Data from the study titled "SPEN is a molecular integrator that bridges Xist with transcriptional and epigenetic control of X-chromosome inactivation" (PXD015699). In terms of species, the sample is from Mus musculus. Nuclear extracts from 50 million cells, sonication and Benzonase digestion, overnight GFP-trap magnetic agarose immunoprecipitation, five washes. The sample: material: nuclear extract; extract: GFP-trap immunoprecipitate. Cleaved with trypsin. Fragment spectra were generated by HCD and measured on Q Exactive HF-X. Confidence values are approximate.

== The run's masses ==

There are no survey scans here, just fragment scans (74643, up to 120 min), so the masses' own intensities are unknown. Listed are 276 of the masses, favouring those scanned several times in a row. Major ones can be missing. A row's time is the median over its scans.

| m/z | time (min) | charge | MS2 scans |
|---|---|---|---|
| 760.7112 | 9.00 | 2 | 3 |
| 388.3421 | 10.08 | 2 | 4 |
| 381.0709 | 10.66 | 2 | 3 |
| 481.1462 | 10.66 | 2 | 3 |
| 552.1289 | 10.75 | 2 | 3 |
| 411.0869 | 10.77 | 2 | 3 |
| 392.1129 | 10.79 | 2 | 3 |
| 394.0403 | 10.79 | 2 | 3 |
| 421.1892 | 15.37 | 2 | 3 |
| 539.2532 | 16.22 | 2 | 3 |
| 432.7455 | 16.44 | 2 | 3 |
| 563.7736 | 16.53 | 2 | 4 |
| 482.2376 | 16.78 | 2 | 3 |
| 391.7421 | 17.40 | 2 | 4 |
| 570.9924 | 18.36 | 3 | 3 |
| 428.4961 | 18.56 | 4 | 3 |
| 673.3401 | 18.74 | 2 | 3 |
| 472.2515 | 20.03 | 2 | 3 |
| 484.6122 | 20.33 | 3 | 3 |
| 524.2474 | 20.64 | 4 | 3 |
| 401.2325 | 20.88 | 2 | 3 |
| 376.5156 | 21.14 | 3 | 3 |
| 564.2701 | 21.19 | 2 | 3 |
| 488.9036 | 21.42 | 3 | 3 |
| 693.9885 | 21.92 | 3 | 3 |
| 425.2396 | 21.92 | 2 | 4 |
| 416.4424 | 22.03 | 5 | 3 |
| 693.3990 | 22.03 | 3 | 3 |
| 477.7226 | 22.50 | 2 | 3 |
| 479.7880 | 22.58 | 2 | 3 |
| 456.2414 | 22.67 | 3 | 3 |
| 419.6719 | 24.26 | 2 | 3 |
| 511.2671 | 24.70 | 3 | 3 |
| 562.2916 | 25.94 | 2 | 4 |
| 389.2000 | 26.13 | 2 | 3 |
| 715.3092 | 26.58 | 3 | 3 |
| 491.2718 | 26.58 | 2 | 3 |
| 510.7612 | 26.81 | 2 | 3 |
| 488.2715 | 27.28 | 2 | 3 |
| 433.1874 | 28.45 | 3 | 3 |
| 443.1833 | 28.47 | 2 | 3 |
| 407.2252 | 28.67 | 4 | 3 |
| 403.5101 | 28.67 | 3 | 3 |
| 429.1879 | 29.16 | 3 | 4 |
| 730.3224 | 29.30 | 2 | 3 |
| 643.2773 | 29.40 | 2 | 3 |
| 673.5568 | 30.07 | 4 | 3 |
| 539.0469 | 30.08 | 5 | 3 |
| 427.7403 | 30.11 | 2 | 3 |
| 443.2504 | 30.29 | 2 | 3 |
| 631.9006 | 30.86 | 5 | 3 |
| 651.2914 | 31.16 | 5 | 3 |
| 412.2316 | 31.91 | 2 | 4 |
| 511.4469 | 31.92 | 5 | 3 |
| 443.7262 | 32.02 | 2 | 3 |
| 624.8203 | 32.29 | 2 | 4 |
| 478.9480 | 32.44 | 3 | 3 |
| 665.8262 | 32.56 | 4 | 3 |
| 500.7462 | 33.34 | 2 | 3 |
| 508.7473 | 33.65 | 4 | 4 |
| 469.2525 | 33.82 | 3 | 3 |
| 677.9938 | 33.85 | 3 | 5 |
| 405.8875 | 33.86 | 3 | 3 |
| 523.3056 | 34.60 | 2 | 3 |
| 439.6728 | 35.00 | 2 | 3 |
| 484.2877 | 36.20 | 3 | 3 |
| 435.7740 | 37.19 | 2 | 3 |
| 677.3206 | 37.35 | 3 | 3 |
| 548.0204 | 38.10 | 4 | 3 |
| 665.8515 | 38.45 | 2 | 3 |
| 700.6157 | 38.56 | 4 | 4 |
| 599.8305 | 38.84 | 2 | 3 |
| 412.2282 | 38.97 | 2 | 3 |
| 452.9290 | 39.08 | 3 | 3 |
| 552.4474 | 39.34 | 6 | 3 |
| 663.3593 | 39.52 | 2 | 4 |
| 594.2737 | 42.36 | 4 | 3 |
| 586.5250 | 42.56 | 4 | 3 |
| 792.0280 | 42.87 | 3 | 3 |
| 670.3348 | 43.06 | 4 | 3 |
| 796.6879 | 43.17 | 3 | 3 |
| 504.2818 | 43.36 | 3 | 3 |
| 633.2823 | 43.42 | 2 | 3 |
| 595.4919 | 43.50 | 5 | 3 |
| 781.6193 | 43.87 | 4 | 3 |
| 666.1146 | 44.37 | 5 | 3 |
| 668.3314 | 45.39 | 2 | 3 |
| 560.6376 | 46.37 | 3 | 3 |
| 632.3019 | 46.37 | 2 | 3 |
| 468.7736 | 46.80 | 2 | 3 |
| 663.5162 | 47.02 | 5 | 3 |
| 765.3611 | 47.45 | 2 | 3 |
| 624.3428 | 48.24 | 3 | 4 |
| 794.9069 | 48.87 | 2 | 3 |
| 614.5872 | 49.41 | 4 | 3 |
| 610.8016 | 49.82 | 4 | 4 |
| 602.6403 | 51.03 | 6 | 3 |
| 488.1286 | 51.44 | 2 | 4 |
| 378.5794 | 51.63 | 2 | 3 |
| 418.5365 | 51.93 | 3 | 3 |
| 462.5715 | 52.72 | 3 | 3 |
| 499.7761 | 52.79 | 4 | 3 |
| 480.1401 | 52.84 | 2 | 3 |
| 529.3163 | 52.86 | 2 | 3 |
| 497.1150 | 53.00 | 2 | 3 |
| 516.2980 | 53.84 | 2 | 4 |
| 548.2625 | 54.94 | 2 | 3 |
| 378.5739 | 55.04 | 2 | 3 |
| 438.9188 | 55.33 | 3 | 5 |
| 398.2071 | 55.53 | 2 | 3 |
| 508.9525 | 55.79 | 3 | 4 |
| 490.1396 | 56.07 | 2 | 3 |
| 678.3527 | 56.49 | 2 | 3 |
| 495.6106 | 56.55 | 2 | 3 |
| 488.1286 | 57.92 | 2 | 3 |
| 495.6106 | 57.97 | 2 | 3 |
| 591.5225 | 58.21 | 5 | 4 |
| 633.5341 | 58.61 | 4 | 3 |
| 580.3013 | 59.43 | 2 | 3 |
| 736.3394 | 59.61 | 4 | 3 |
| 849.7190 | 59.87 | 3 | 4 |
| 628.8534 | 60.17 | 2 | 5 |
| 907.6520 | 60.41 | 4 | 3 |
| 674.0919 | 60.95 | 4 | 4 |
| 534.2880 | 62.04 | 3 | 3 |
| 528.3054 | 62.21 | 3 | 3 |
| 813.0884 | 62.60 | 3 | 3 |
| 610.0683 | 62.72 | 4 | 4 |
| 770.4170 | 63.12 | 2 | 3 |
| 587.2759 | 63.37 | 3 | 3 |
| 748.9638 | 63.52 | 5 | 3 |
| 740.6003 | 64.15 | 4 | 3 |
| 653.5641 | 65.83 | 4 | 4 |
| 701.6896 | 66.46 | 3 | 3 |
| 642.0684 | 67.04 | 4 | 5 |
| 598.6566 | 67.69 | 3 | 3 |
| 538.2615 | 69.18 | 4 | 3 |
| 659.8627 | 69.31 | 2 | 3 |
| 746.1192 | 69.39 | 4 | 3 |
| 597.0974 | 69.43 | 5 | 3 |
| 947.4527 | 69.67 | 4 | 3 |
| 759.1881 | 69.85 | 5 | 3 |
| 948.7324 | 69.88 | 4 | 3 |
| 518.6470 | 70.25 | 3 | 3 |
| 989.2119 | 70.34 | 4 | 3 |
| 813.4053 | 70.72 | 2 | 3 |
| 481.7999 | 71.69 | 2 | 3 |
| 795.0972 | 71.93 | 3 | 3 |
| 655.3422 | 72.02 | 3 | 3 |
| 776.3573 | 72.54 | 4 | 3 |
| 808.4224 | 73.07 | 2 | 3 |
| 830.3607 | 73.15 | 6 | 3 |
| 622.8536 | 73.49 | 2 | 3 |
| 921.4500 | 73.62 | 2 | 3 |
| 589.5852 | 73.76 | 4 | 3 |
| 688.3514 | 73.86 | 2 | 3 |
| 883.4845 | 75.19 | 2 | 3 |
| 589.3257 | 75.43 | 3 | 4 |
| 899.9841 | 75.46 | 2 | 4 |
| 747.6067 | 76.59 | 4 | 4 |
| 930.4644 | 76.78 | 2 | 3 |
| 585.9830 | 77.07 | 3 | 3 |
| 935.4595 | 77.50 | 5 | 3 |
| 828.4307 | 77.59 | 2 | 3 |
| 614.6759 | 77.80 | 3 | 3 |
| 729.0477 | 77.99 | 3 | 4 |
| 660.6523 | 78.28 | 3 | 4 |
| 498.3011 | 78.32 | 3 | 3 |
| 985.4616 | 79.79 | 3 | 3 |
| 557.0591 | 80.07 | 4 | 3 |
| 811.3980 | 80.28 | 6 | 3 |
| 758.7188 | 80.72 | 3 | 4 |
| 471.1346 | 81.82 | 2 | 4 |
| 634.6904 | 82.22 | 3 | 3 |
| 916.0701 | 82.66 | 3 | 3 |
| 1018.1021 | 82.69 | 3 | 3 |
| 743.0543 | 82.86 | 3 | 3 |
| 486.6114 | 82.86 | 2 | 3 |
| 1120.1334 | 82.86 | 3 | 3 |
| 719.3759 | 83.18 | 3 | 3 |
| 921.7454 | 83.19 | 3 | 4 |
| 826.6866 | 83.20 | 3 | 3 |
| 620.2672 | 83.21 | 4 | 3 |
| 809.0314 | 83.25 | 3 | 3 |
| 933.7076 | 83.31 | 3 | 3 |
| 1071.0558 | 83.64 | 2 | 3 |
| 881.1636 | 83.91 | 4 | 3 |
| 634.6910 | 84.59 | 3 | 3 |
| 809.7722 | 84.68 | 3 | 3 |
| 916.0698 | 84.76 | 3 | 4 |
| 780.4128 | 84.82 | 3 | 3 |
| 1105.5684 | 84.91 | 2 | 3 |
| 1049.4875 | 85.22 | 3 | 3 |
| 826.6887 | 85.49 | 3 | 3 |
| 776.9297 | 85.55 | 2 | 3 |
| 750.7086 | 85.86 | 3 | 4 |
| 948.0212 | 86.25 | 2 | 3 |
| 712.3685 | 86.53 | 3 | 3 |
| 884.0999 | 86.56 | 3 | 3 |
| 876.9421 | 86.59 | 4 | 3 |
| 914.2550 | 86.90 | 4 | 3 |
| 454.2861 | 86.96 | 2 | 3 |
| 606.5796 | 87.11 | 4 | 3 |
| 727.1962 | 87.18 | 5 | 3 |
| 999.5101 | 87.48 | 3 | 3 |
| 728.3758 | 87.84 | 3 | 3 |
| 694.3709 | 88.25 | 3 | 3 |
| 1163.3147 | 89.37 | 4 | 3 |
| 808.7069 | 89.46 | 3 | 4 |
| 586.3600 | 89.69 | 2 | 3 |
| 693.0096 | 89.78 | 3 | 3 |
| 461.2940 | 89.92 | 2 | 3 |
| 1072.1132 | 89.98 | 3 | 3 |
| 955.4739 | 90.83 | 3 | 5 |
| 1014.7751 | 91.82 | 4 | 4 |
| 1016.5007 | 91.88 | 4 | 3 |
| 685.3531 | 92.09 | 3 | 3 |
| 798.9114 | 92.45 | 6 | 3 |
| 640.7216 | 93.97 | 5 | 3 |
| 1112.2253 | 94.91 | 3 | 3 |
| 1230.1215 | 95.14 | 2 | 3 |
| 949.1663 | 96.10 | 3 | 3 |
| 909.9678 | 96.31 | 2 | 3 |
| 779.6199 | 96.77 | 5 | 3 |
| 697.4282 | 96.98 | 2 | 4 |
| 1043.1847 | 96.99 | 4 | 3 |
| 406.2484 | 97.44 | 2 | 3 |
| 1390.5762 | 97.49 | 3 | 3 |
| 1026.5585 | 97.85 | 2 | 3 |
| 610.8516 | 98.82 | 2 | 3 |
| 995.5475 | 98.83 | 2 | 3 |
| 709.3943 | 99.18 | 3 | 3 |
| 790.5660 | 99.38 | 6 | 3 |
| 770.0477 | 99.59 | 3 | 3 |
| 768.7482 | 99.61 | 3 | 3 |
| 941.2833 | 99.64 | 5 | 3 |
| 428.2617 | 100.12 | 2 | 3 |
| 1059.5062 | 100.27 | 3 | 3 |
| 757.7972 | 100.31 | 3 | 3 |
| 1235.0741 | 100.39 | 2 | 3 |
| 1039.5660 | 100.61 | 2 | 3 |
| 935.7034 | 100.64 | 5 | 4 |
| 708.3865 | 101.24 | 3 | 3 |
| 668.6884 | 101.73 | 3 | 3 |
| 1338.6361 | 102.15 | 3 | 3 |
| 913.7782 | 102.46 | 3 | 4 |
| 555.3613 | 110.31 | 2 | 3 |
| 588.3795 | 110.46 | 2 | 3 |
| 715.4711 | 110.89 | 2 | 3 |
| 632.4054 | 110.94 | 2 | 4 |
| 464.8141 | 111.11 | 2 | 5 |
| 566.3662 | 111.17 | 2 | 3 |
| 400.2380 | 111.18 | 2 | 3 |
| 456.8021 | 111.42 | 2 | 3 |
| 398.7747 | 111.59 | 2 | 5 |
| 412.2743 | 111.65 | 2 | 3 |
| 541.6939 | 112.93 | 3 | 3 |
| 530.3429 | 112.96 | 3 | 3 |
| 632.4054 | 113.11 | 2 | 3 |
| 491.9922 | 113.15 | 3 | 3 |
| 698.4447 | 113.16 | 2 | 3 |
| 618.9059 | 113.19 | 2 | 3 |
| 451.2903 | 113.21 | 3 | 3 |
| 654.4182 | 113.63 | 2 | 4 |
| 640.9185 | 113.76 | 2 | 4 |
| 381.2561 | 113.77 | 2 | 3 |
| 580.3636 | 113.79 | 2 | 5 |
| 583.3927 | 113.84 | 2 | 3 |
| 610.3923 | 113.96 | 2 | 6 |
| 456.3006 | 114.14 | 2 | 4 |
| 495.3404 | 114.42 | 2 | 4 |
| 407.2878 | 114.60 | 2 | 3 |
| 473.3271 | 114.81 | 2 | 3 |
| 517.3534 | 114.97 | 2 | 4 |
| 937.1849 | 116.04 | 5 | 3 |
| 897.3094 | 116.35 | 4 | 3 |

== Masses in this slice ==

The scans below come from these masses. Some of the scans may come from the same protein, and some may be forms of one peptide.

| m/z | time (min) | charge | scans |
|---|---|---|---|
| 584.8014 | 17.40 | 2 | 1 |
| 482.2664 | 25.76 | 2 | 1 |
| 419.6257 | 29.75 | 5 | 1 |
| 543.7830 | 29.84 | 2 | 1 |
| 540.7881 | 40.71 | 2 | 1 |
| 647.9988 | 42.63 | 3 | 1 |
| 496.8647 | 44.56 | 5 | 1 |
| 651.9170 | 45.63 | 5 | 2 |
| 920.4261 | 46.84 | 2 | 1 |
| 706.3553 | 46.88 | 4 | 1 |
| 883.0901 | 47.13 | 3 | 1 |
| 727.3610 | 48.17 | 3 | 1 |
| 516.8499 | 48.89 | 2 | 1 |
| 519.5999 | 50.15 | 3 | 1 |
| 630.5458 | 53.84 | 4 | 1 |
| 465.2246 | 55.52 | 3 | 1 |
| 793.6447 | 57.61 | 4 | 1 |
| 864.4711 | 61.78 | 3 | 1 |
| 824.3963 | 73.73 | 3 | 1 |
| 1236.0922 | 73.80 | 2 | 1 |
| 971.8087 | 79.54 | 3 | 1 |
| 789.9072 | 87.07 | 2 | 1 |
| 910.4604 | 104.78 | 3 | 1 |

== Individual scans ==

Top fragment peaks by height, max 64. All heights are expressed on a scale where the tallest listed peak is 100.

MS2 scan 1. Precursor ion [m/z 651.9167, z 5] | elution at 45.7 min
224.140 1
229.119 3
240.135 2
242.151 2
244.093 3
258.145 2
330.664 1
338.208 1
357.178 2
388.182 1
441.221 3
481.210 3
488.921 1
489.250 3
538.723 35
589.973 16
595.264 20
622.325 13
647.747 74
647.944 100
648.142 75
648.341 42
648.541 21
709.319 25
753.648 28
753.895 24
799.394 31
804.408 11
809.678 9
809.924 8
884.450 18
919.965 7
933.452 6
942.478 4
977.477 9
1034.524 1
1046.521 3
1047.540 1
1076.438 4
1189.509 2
Leading candidate: SSGRYHSADDILDAGLDQQQRPQYIHER
Confidence: 90%
Close rivals: none in contention
Fragment ions:
441.221  y3
942.478  y7
799.394  y12 2+
884.450  y14 2+
589.973  y14 3+
919.965  y15 2+
977.477  y16 2+
388.182  b7 2+
481.210  b9 2+
1076.438  b10
538.723  b10 2+
595.264  b11 2+
709.319  b13 2+
242.151  internal AGL
244.093  internal DAG
357.178  internal LDQ

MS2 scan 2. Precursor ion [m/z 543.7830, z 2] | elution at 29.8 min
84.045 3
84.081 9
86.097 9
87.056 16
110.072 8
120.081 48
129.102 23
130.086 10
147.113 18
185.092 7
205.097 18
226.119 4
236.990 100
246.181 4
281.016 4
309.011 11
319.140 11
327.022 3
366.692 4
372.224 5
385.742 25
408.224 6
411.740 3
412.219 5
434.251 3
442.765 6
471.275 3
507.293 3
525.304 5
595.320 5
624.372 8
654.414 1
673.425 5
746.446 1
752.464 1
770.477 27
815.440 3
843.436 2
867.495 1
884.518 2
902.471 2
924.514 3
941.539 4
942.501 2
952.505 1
Leading candidate: SPSPQFAPQK
Confidence: 90%
Close rivals: none in contention
Fragment ions:
147.113  y1
372.224  y3
815.440  y7
408.224  y7 2+
902.471  y8
185.092  b2
129.102  y1-H2O
130.086  y1-NH3
84.045  imm Q-NH3
84.081  imm K-NH3
120.081  imm F

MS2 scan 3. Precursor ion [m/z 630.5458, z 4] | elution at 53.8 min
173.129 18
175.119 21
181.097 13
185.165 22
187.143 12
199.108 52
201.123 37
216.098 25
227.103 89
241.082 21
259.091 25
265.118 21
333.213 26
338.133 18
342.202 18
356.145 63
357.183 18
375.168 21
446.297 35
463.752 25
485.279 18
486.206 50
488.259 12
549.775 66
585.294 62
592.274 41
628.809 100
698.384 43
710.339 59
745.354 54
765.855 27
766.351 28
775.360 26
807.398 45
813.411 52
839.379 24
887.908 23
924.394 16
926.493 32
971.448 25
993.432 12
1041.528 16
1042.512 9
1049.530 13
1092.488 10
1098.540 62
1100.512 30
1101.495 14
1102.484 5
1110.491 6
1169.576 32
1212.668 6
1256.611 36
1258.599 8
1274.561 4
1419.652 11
Leading candidate: MKDLQEPEEYSAGDLDHDLSVK
Confidence: 99%
Close rivals: none in contention
Fragment ions:
333.213  y3
446.297  y4
698.384  y6
813.411  y7
926.493  y8
463.752  y8 2+
1041.528  y9
1098.540  y10
549.775  y10 2+
1169.576  y11
585.294  y11 2+
1256.611  y12
628.809  y12 2+
710.339  y13 2+
839.379  y15 2+
887.908  y16 2+
592.274  y16 3+
375.168  b3
488.259  b4
745.354  b6
971.448  b8
765.855  y14-H2O 2+
766.351  y14-NH3 2+
173.129  internal LS-CO
199.108  internal EP-CO
201.123  internal LS
216.098  internal SAG
227.103  internal EP
241.082  internal EE-H2O
259.091  internal EE
338.133  internal EPE-H2O
356.145  internal EPE

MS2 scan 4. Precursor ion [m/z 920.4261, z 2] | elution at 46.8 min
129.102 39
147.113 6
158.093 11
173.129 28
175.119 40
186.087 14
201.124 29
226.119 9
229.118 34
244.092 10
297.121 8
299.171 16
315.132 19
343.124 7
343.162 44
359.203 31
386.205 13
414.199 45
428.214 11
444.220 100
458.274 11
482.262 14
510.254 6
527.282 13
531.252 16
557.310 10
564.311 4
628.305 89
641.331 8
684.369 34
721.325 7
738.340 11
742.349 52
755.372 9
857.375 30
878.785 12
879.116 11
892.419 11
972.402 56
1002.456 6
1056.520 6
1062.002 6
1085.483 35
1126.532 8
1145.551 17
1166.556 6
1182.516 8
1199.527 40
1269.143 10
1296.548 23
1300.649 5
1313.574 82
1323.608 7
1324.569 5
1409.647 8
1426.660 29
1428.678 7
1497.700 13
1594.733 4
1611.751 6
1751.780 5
Leading candidate: VENALNNLDDNPSPGDR
Confidence: 99%
Close rivals: none in contention
Fragment ions:
175.119  y1
444.220  y4
531.252  y5
628.305  y6
742.349  y7
857.375  y8
972.402  y9
1085.483  y10
1199.527  y11
1313.574  y12
1426.660  y13
1497.700  y14
1611.751  y15
229.118  b2
343.162  b3
414.199  b4
527.282  b5
641.331  b6
755.372  b7
158.093  y1-NH3
1296.548  y12-NH3
510.254  b5-NH3
738.340  b7-NH3
201.124  a2
386.205  a4
186.087  internal NA
244.092  internal EN
297.121  internal ENA-H2O
299.171  internal NAL
315.132  internal ENA
428.214  internal ENAL

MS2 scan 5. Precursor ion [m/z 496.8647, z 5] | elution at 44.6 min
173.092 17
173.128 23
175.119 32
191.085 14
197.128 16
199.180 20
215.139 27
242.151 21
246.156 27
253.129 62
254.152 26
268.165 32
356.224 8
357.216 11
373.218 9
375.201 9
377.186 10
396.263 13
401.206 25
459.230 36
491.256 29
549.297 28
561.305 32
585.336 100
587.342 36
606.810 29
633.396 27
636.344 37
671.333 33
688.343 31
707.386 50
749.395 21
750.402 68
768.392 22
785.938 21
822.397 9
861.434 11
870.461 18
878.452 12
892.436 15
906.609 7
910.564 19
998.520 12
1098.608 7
Leading candidate: LGTFAEYQASWKEQKKPLEAR
Confidence: 90%
Close rivals: none in contention
Fragment ions:
175.119  y1
246.156  y2
375.201  y3
585.336  y5
357.216  y6 2+
785.938  y13 2+
254.152  b3-H2O

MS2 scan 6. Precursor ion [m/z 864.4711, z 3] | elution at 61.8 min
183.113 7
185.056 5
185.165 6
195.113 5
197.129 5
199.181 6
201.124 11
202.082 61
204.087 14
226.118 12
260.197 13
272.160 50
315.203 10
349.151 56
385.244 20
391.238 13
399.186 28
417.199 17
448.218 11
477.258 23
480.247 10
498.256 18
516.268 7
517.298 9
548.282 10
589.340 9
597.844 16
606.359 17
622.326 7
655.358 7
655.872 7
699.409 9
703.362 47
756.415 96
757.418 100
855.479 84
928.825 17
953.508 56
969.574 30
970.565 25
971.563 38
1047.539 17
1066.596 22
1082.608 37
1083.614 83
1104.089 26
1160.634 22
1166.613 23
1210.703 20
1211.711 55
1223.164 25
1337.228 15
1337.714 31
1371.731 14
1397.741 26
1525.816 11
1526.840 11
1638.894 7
Leading candidate: SALIIEQRELEDKIHLGEEQLK
Confidence: 98%
Close rivals: none in contention
Fragment ions:
260.197  y2
517.298  y4
703.362  y6
953.508  y8
477.258  y8 2+
1066.596  y9
597.844  y10 2+
655.358  y11 2+
1047.539  y17 2+
1104.089  y18 2+
1160.634  y19 2+
272.160  b3
385.244  b4
1397.741  b12
1525.816  b13
1638.894  b14
1166.613  b20 2+
1223.164  b21 2+
589.340  y10-NH3 2+
Apparently also in the isolation window: VTESVKNIVPGWLQR, 2+, precursor 863.48. Ions: b2 201.124, b4 417.199, b5 516.268, y6 756.415, y7 855.479, y9 1082.608, y10 1210.703

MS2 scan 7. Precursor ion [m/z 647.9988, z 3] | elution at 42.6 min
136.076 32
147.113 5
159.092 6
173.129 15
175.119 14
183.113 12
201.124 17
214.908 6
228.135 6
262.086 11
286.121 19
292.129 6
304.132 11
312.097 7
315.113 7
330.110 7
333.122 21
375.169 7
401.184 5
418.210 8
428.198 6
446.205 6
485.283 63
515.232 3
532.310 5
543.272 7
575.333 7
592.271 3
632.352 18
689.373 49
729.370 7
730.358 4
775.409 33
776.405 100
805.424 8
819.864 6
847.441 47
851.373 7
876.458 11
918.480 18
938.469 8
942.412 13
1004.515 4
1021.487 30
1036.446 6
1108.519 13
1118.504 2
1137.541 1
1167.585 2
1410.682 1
Leading candidate: RLGTFAEYQASWKEQK
Confidence: 90%
Close rivals: none in contention
Fragment ions:
147.113  y1
532.310  y4
805.424  y6
876.458  y7
1004.515  y8
1167.585  y9
575.333  b5
775.409  b7
938.469  b8
1410.682  b12
136.076  imm Y
159.092  imm W

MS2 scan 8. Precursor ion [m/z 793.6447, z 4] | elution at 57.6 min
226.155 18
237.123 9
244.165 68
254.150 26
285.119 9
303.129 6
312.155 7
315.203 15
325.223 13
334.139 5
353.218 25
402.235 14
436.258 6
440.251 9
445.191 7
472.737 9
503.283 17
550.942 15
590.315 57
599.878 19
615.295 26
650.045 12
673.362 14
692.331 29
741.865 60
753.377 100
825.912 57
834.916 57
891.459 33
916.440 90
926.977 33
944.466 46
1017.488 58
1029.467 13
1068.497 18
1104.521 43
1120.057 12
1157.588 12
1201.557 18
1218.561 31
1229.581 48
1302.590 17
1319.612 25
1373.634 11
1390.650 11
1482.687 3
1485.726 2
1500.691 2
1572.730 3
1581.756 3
Leading candidate: VTEDKKQDPGMPGVVSLATNSTYYSTSAPK
Confidence: 99%
Close rivals: none in contention
Fragment ions:
244.165  y2
315.203  y3
402.235  y4
503.283  y5
590.315  y6
753.377  y7
916.440  y8
1017.488  y9
1104.521  y10
1218.561  y11
1319.612  y12
1390.650  y13
445.191  b4
944.466  b8
472.737  b8 2+
1229.581  b11
615.295  b11 2+
692.331  b13 2+
741.865  b14 2+
834.916  b16 2+
891.459  b17 2+
926.977  b18 2+
226.155  y2-H2O
1302.590  y12-NH3
1485.726  y14-H2O
312.155  b3-H2O
825.912  b16-H2O 2+
1120.057  b22-NH3 2+
254.150  internal PGV
285.119  internal TNS-H2O
303.129  internal TNS
353.218  internal PGVV
440.251  internal PGVVS

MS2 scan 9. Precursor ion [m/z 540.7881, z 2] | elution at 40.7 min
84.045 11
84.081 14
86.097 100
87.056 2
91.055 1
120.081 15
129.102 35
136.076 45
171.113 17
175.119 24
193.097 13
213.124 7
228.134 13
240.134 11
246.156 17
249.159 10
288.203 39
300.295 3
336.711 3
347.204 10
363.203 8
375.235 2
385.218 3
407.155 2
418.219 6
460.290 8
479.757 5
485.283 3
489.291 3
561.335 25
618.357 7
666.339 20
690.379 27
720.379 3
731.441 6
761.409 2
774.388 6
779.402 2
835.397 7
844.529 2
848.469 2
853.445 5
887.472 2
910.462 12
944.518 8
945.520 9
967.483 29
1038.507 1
Leading candidate: LGGYETITAR
Confidence: 99%
Close rivals: none in contention
Fragment ions:
175.119  y1
246.156  y2
347.204  y3
460.290  y4
561.335  y5
690.379  y6
853.445  y7
910.462  y8
967.483  y9
171.113  b2
228.134  b3
418.219  y7-H2O 2+
407.155  internal GGYE
84.045  imm E-H2O
86.097  imm L/I
136.076  imm Y

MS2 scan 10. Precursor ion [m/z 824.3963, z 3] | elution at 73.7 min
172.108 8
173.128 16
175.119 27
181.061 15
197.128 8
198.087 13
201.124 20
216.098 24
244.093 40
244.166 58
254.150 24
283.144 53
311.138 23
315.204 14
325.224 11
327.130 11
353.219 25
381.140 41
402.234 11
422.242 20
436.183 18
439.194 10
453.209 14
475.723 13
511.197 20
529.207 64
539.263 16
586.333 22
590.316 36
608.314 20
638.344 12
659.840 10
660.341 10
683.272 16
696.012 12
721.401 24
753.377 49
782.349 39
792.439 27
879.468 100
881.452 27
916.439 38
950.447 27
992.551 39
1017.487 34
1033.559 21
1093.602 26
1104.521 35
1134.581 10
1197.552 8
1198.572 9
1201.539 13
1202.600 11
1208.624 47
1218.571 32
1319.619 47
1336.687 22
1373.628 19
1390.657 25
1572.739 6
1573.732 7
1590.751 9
Compared with scan 8, the neutral mass is about 700.38 Da lighter. The peaks in common include scan 8's y6, y7, y8, y9, y10, y11, y12 and y13. Shifted by that mass: scan 8's b11 to 529.207 (b5 here).
Leading candidate: QDPGMPGVVSLATNSTYYSTSAPK
Confidence: 99%
Close rivals: none in contention
Fragment ions:
244.166  y2
315.204  y3
402.234  y4
590.316  y6
753.377  y7
916.439  y8
1017.487  y9
1104.521  y10
1218.571  y11
1319.619  y12
1390.657  y13
1590.751  y15
244.093  b2
529.207  b5
782.349  b8
1201.539  y11-NH3
1373.628  y13-NH3
1572.739  y15-H2O
1573.732  y15-NH3
381.140  b4-NH3
511.197  b5-H2O
950.447  b10-H2O
216.098  a2
173.128  internal SL-CO
201.124  internal SL
254.150  internal PGV
353.219  internal PGVV
539.263  internal PGMPGV
Apparently also in the isolation window: FYQDTISALNFTAR, 2+, precursor 823.91. Ions: y1 175.119, b2 311.138, b3 439.194, y5 608.314, y6 721.401, y7 792.439, y8 879.468, y9 992.551, y10 1093.602, y11 1208.624, y12 1336.687

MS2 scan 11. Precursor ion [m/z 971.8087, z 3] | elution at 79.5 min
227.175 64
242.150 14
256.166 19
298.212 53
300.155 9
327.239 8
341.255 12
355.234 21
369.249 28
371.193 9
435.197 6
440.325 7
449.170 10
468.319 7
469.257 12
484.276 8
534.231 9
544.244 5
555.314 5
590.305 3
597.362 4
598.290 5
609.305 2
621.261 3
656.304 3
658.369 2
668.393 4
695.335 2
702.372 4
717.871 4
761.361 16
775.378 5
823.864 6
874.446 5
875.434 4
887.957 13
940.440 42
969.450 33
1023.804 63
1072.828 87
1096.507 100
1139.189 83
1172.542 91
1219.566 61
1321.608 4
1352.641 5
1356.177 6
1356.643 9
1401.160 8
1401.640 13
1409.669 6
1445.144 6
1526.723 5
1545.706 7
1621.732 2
Leading candidate: TTMDLMEGIFPKDEYLLEEAQQRR
Confidence: 90%
Close rivals: none in contention
Fragment ions:
658.369  y5
717.871  y11 2+
775.378  y12 2+
887.957  y14 2+
1356.177  y22 2+
449.170  b4
544.244  b5-H2O
1219.566  b21-NH3 2+

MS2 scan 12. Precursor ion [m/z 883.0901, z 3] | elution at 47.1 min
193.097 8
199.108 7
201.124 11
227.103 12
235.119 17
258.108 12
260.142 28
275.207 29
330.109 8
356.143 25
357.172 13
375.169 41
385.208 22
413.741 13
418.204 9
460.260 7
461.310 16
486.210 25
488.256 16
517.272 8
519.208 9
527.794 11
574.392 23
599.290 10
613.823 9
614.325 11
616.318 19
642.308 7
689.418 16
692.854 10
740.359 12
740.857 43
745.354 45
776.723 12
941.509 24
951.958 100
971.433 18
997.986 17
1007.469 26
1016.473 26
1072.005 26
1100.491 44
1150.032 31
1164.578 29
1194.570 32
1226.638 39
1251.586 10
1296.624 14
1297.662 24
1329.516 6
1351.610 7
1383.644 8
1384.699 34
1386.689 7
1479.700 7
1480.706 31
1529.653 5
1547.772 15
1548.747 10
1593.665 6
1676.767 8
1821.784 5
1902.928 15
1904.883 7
Compared with scan 3, this peptide measures about 128.09 Da heavier. The peaks in common include that scan's b3, b4, b6 and b8. Moved by the same mass, divided by the ion's charge: that scan's y3 to 461.310 (y4 here), y4 to 574.392 (y5 here), y7 to 941.509 (y8 here), y8 2+ to 527.794 (y9 2+ here), y10 to 1226.638 (y11 here).
Leading candidate: MKDLQEPEEYSAGDLDHDLSVKK
Confidence: 99%
Close rivals: none in contention
Fragment ions:
275.207  y2
461.310  y4
574.392  y5
689.418  y6
413.741  y7 2+
941.509  y8
527.794  y9 2+
1226.638  y11
613.823  y11 2+
1297.662  y12
1384.699  y13
692.854  y13 2+
1547.772  y14
1902.928  y17
951.958  y17 2+
1016.473  y18 2+
1194.570  y21 2+
260.142  b2
375.169  b3
488.256  b4
616.318  b5
745.354  b6
971.433  b8
1100.491  b9
1593.665  b14
1821.784  b16
1007.469  y18-H2O 2+
1072.005  y19-NH3 2+
599.290  b5-NH3
460.260  a4
199.108  internal EP-CO
201.124  internal LS
227.103  internal EP
258.108  internal QE
356.143  internal EPE
519.208  internal PEEY
614.325  y11 2+ 13C

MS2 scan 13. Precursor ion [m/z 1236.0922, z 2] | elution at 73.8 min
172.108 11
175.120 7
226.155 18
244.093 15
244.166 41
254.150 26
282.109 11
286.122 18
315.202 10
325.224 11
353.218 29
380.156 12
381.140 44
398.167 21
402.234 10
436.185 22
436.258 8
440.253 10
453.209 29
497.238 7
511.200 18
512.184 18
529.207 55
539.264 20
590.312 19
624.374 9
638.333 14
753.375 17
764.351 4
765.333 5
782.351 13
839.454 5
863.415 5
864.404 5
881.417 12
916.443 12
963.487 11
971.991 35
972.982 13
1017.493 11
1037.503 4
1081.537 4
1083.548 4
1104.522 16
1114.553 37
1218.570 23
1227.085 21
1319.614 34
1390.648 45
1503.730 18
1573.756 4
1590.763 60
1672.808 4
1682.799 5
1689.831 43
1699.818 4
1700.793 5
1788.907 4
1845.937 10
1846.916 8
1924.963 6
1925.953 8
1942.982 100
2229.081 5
Same neutral mass as scan 10, at another charge and at about the same time. The peaks in common include scan 10's y7, y8, y9, y10, y11, y12, y13 and y15.
Leading candidate: QDPGMPGVVSLATNSTYYSTSAPK
Confidence: 99%
Close rivals: none in contention
Fragment ions:
244.166  y2
315.202  y3
402.234  y4
590.312  y6
753.375  y7
916.443  y8
1017.493  y9
1104.522  y10
1218.570  y11
1319.614  y12
1390.648  y13
1503.730  y14
1590.763  y15
1689.831  y16
1788.907  y17
1845.937  y18
1942.982  y19
971.991  y19 2+
1037.503  y20 2+
1114.553  y22 2+
244.093  b2
398.167  b4
529.207  b5
782.351  b8
881.417  b9
1081.537  b11
226.155  y2-H2O
1573.756  y15-NH3
1672.808  y16-NH3
1924.963  y19-H2O
1925.953  y19-NH3
963.487  y19-NH3 2+
380.156  b4-H2O
381.140  b4-NH3
511.200  b5-H2O
512.184  b5-NH3
765.333  b8-NH3
863.415  b9-H2O
1700.793  b17-H2O
1227.085  p-H2O 2+
254.150  internal PGV
286.122  internal PGM
353.218  internal PGVV
440.253  internal PGVVS
539.264  internal PGMPGV

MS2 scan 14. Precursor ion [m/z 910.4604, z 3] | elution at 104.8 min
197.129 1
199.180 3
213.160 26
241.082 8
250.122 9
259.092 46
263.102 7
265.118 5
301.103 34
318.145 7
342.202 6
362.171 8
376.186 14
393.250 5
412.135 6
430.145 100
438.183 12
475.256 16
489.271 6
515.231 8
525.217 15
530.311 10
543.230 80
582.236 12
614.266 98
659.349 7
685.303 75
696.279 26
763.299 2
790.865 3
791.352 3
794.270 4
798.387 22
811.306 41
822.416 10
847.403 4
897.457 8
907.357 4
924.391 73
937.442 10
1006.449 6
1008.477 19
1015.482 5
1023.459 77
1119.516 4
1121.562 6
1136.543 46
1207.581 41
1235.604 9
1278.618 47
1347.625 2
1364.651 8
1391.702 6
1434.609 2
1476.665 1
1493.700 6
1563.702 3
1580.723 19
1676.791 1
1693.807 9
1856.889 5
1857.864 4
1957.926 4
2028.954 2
Leading candidate: IVFDILATYLSEENLADYEHFVK
Confidence: 99%
Close rivals: none in contention
Fragment ions:
393.250  y3
197.129  y3 2+
530.311  y4
659.349  y5
822.416  y6
937.442  y7
1008.477  y8
1121.562  y9
1235.604  y10
1364.651  y11
1493.700  y12
1580.723  y13
790.865  y13 2+
1693.807  y14
847.403  y14 2+
1957.926  y16
2028.954  y17
213.160  b2
475.256  b4
1347.625  y11-NH3
1476.665  y12-NH3
1563.702  y13-NH3
1676.791  y14-NH3

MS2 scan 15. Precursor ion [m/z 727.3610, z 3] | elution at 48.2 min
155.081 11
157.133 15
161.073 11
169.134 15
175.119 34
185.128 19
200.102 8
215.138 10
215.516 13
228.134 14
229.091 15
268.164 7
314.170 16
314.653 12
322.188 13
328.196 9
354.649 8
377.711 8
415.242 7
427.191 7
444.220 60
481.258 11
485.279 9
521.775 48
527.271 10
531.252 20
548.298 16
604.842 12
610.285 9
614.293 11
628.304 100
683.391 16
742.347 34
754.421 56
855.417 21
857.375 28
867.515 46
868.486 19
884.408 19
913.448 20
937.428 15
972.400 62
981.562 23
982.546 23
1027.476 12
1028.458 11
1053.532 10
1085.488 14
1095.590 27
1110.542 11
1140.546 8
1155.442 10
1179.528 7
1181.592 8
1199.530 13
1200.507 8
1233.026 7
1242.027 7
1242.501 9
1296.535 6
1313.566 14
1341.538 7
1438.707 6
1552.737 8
Relative to scan 4, this peptide measures about 340.22 Da heavier. Recurring here: scan 4's y5, y6, y7, y8, y9, y10, y11 and y12. Moved by the same mass: that scan's b3 to 683.391 (b6 here), b4 to 754.421 (b7 here), b7 to 1095.590 (b10 here).
Leading candidate: LARVENALNNLDDNPSPGDR
Confidence: 99%
Close rivals: none in contention
Fragment ions:
175.119  y1
444.220  y4
531.252  y5
628.304  y6
314.653  y6 2+
742.347  y7
857.375  y8
972.400  y9
1085.488  y10
1199.530  y11
1313.566  y12
185.128  b2
683.391  b6
754.421  b7
377.711  b7 2+
1095.590  b10
548.298  b10 2+
604.842  b11 2+
427.191  y4-NH3
1296.535  y12-NH3
157.133  a2
155.081  internal PG
228.134  internal LN
229.091  internal NN

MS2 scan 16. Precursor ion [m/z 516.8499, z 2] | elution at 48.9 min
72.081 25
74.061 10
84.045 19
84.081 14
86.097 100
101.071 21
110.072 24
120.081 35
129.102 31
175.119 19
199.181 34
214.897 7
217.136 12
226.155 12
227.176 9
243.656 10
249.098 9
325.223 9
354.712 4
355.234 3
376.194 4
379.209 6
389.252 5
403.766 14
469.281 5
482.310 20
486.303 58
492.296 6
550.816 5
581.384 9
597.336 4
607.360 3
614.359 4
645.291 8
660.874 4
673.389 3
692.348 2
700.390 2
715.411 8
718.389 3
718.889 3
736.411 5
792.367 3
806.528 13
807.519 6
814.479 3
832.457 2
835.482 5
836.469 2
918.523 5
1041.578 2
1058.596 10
Leading candidate: LLPKVPLPR
Confidence: 99%
Close rivals: none in contention
Fragment ions:
175.119  y1
482.310  y4
581.384  y5
355.234  y6 2+
806.528  y7
403.766  y7 2+
227.176  b2
199.181  a2
325.223  internal PKV
72.081  imm V
84.081  imm K-NH3
86.097  imm L/I

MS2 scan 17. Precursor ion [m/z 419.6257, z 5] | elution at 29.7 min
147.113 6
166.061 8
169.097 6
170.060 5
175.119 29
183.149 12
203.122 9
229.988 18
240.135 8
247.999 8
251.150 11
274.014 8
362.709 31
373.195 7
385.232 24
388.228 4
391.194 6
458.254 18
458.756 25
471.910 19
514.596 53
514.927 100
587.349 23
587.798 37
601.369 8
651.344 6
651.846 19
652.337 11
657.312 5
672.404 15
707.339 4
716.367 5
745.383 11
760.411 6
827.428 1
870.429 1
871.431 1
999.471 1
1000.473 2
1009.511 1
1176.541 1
Leading candidate: MVPIKIVHSESQPEKESR
Confidence: 90%
Close rivals: none in contention
Fragment ions:
175.119  y1
391.194  y3
745.383  y6
373.195  y6 2+
1176.541  y10
657.312  y11 2+
827.428  y14 2+
203.122  a2

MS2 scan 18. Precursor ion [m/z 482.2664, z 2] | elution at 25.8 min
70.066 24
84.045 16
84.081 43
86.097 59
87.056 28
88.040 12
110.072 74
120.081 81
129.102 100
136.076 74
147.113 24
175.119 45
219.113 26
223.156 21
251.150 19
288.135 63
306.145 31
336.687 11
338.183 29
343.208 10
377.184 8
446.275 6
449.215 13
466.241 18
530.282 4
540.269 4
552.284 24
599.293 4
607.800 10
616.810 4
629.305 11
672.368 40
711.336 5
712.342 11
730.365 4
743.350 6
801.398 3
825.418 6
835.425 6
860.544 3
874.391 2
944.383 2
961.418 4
Leading candidate: KYPESLAR
Confidence: 95%
Close rivals: none in contention
Fragment ions:
175.119  y1
446.275  y4
672.368  y6
336.687  y6 2+
835.425  y7
70.066  imm P
84.045  imm E-H2O
84.081  imm K-NH3
86.097  imm L/I
136.076  imm Y
Apparently also in the isolation window: NTEHSMNYQYR, 3+, precursor 481.54. Ions: y2 338.183, y3 466.241, y4 629.305, y5 743.350, y6 874.391, y7 961.418

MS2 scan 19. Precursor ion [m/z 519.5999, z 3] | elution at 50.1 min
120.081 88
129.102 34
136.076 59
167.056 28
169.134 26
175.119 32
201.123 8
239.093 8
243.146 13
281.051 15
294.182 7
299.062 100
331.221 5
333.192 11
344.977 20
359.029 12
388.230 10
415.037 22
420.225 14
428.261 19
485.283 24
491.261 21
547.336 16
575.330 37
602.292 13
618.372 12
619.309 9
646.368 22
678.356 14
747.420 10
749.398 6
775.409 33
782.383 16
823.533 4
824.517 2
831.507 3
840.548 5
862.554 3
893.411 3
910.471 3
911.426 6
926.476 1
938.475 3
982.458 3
Against scan 7, the neutral mass is about 385.20 Da lighter. Shared peaks include that scan's b5, b7 and b8. Moved by the same mass: scan 7's y6 to 420.225 (y3 here), y7 to 491.261 (y4 here), y9 to 782.383 (y6 here).
Leading candidate: RLGTFAEYQASWK
Confidence: 99%
Close rivals: none in contention
Fragment ions:
333.192  y2
420.225  y3
491.261  y4
782.383  y6
911.426  y7
982.458  y8
428.261  b4
575.330  b5
646.368  b6
775.409  b7
938.475  b8
129.102  y1-H2O
602.292  y5-NH3
893.411  y7-H2O
547.336  a5
618.372  a6
747.420  a7
120.081  imm F
136.076  imm Y

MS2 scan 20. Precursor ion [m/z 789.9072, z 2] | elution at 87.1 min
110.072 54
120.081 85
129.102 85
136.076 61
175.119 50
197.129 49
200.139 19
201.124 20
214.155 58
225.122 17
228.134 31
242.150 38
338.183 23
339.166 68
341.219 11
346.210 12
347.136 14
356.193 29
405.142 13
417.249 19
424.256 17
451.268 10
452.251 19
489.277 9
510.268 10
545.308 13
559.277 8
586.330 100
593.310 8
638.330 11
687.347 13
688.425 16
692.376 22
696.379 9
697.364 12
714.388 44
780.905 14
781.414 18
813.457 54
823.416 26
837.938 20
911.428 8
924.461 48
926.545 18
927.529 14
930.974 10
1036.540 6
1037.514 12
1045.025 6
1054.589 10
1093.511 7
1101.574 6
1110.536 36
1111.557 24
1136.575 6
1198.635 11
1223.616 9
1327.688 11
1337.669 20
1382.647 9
Leading candidate: QINLWTMFQAAQK
Confidence: 99%
Close rivals: none in contention
Fragment ions:
346.210  y3
417.249  y4
545.308  y5
692.376  y6
823.416  y7
924.461  y8
1110.536  y9
1223.616  y10
1337.669  y11
242.150  b2
356.193  b3
129.102  y1-H2O
1093.511  y9-NH3
225.122  b2-NH3
338.183  b3-H2O
339.166  b3-NH3
451.268  b4-H2O
452.251  b4-NH3
638.330  b5-NH3
214.155  a2
780.905  p-H2O 2+
341.219  internal INL
120.081  imm F
781.414  p-H2O 2+ 13C

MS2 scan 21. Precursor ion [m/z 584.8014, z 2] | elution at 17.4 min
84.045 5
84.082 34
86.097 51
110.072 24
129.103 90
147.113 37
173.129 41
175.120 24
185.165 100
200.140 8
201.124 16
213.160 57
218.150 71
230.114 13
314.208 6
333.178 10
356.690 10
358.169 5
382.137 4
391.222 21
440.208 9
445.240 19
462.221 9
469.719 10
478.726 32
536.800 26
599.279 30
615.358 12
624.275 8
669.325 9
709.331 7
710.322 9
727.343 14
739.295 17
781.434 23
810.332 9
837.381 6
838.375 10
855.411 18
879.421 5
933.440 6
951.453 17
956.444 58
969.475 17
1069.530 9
Leading candidate: VLTQQHEDAK
Confidence: 99%
Close rivals: none in contention
Fragment ions:
147.113  y1
218.150  y2
333.178  y3
462.221  y4
599.279  y5
727.343  y6
956.444  y8
478.726  y8 2+
1069.530  y9
213.160  b2
314.208  b3
951.453  b8
129.103  y1-H2O
200.140  y2-H2O
201.124  y2-NH3
709.331  y6-H2O
837.381  y7-H2O
838.375  y7-NH3
469.719  y8-H2O 2+
933.440  b8-H2O
185.165  a2
230.114  internal TQ
382.137  internal HED
84.045  imm E-H2O
84.082  imm K-NH3
86.097  imm L/I
110.072  imm H

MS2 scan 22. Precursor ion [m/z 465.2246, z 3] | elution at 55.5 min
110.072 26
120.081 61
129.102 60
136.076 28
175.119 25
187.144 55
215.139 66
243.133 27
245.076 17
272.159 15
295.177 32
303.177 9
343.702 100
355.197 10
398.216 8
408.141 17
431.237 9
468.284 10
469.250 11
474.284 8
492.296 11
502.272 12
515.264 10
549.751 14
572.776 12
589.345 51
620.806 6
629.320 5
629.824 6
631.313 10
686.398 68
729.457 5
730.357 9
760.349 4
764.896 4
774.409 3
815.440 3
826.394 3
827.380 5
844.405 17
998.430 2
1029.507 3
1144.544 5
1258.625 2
Leading candidate: DEYLLEEAQQR
Confidence: 99%
Close rivals: none in contention
Fragment ions:
175.119  y1
303.177  y2
431.237  y3
502.272  y4
631.313  y5
760.349  y6
245.076  b2
408.141  b3
136.076  imm Y
Apparently also in the isolation window: IEPPGLFR, 2+, precursor 464.77. Ions: b2 243.133, y4 492.296, y5 589.345, y6 686.398, y7 815.440

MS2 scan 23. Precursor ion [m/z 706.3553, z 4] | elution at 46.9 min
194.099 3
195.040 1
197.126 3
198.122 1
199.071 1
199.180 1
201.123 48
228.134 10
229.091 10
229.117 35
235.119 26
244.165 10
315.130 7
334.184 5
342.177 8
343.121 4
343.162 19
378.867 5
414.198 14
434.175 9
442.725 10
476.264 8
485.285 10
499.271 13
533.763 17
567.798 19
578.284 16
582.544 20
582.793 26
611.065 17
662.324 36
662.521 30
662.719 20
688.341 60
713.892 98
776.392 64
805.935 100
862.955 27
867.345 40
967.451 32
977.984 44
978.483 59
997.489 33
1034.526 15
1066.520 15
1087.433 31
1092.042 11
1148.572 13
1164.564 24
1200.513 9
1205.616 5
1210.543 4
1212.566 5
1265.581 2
Against scan 4, the neutral mass is about 982.55 Da heavier. The peaks in common include that scan's b2, b3 and b4.
Leading candidate: VENALNNLDDNPSPGDRQSLLEKQR
Confidence: 90%
Close rivals: none in contention
Fragment ions:
713.892  y12 2+
476.264  y12 3+
805.935  y14 2+
862.955  y15 2+
977.984  y17 2+
1034.526  y18 2+
1148.572  y20 2+
229.117  b2
343.162  b3
414.198  b4
201.123  a2
315.130  internal ENA
342.177  internal LNN
485.285  internal RQSL
978.483  y17 2+ 13C

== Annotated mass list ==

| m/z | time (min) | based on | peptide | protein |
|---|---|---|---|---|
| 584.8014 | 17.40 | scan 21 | VLTQQHEDAK | Shroom2 |
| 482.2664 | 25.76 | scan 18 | KYPESLAR | Arid5b |
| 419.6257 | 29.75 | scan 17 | MVPIKIVHSESQPEKESR | Shroom2 |
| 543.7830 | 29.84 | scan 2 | SPSPQFAPQK | Shroom2 |
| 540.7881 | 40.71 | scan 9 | LGGYETITAR | Arid5b |
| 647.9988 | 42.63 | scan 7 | RLGTFAEYQASWKEQK | Shroom2 |
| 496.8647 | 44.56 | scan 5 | LGTFAEYQASWKEQKKPLEAR | Shroom2 |
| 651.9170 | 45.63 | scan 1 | SSGRYHSADDILDAGLDQQQRPQYIHER | Shroom2 |
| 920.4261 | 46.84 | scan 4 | VENALNNLDDNPSPGDR | Shroom2 |
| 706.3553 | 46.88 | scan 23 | VENALNNLDDNPSPGDRQSLLEKQR | Shroom2 |
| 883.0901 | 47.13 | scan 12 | MKDLQEPEEYSAGDLDHDLSVKK | Shroom2 |
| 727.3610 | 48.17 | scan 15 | LARVENALNNLDDNPSPGDR | Shroom2 |
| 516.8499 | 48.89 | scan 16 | LLPKVPLPR | Shroom2 |
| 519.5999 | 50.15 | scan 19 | RLGTFAEYQASWK | Shroom2 |
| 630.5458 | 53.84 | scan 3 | MKDLQEPEEYSAGDLDHDLSVK | Shroom2 |
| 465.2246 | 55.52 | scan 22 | DEYLLEEAQQR | Shroom2 |
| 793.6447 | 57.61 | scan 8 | VTEDKKQDPGMPGVVSLATNSTYYSTSAPK | Shroom2 |
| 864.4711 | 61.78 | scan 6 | SALIIEQRELEDKIHLGEEQLK | Shroom2 |
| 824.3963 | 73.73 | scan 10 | QDPGMPGVVSLATNSTYYSTSAPK | Shroom2 |
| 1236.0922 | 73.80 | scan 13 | QDPGMPGVVSLATNSTYYSTSAPK | Shroom2 |
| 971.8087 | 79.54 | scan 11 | TTMDLMEGIFPKDEYLLEEAQQRR | Shroom2 |
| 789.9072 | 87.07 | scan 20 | QINLWTMFQAAQK | Arid5b |
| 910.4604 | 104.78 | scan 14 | IVFDILATYLSEENLADYEHFVK | Shroom2 |

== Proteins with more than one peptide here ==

- Scans 1, 2, 3, 4, 5, 6, 7, 8, 10, 11, 12, 13, 14, 15, 16, 17, 19, 21, 22 and 23: 19 peptides of Protein Shroom2 (Shroom2, A2ALU4). These scans cover residues 907-956, 1041-1050, 1079-1096, 1210-1233, 1235-1273, 1280-1302, 1374-1411, 1423-1445 and 1448-1469 of its 1481 residues.
- Scans 9, 18 and 20: 3 peptides of AT-rich interactive domain-containing protein 5B (Arid5b, Q8BM75). These scans cover residues 350-372 and 967-974 of its 1188 residues.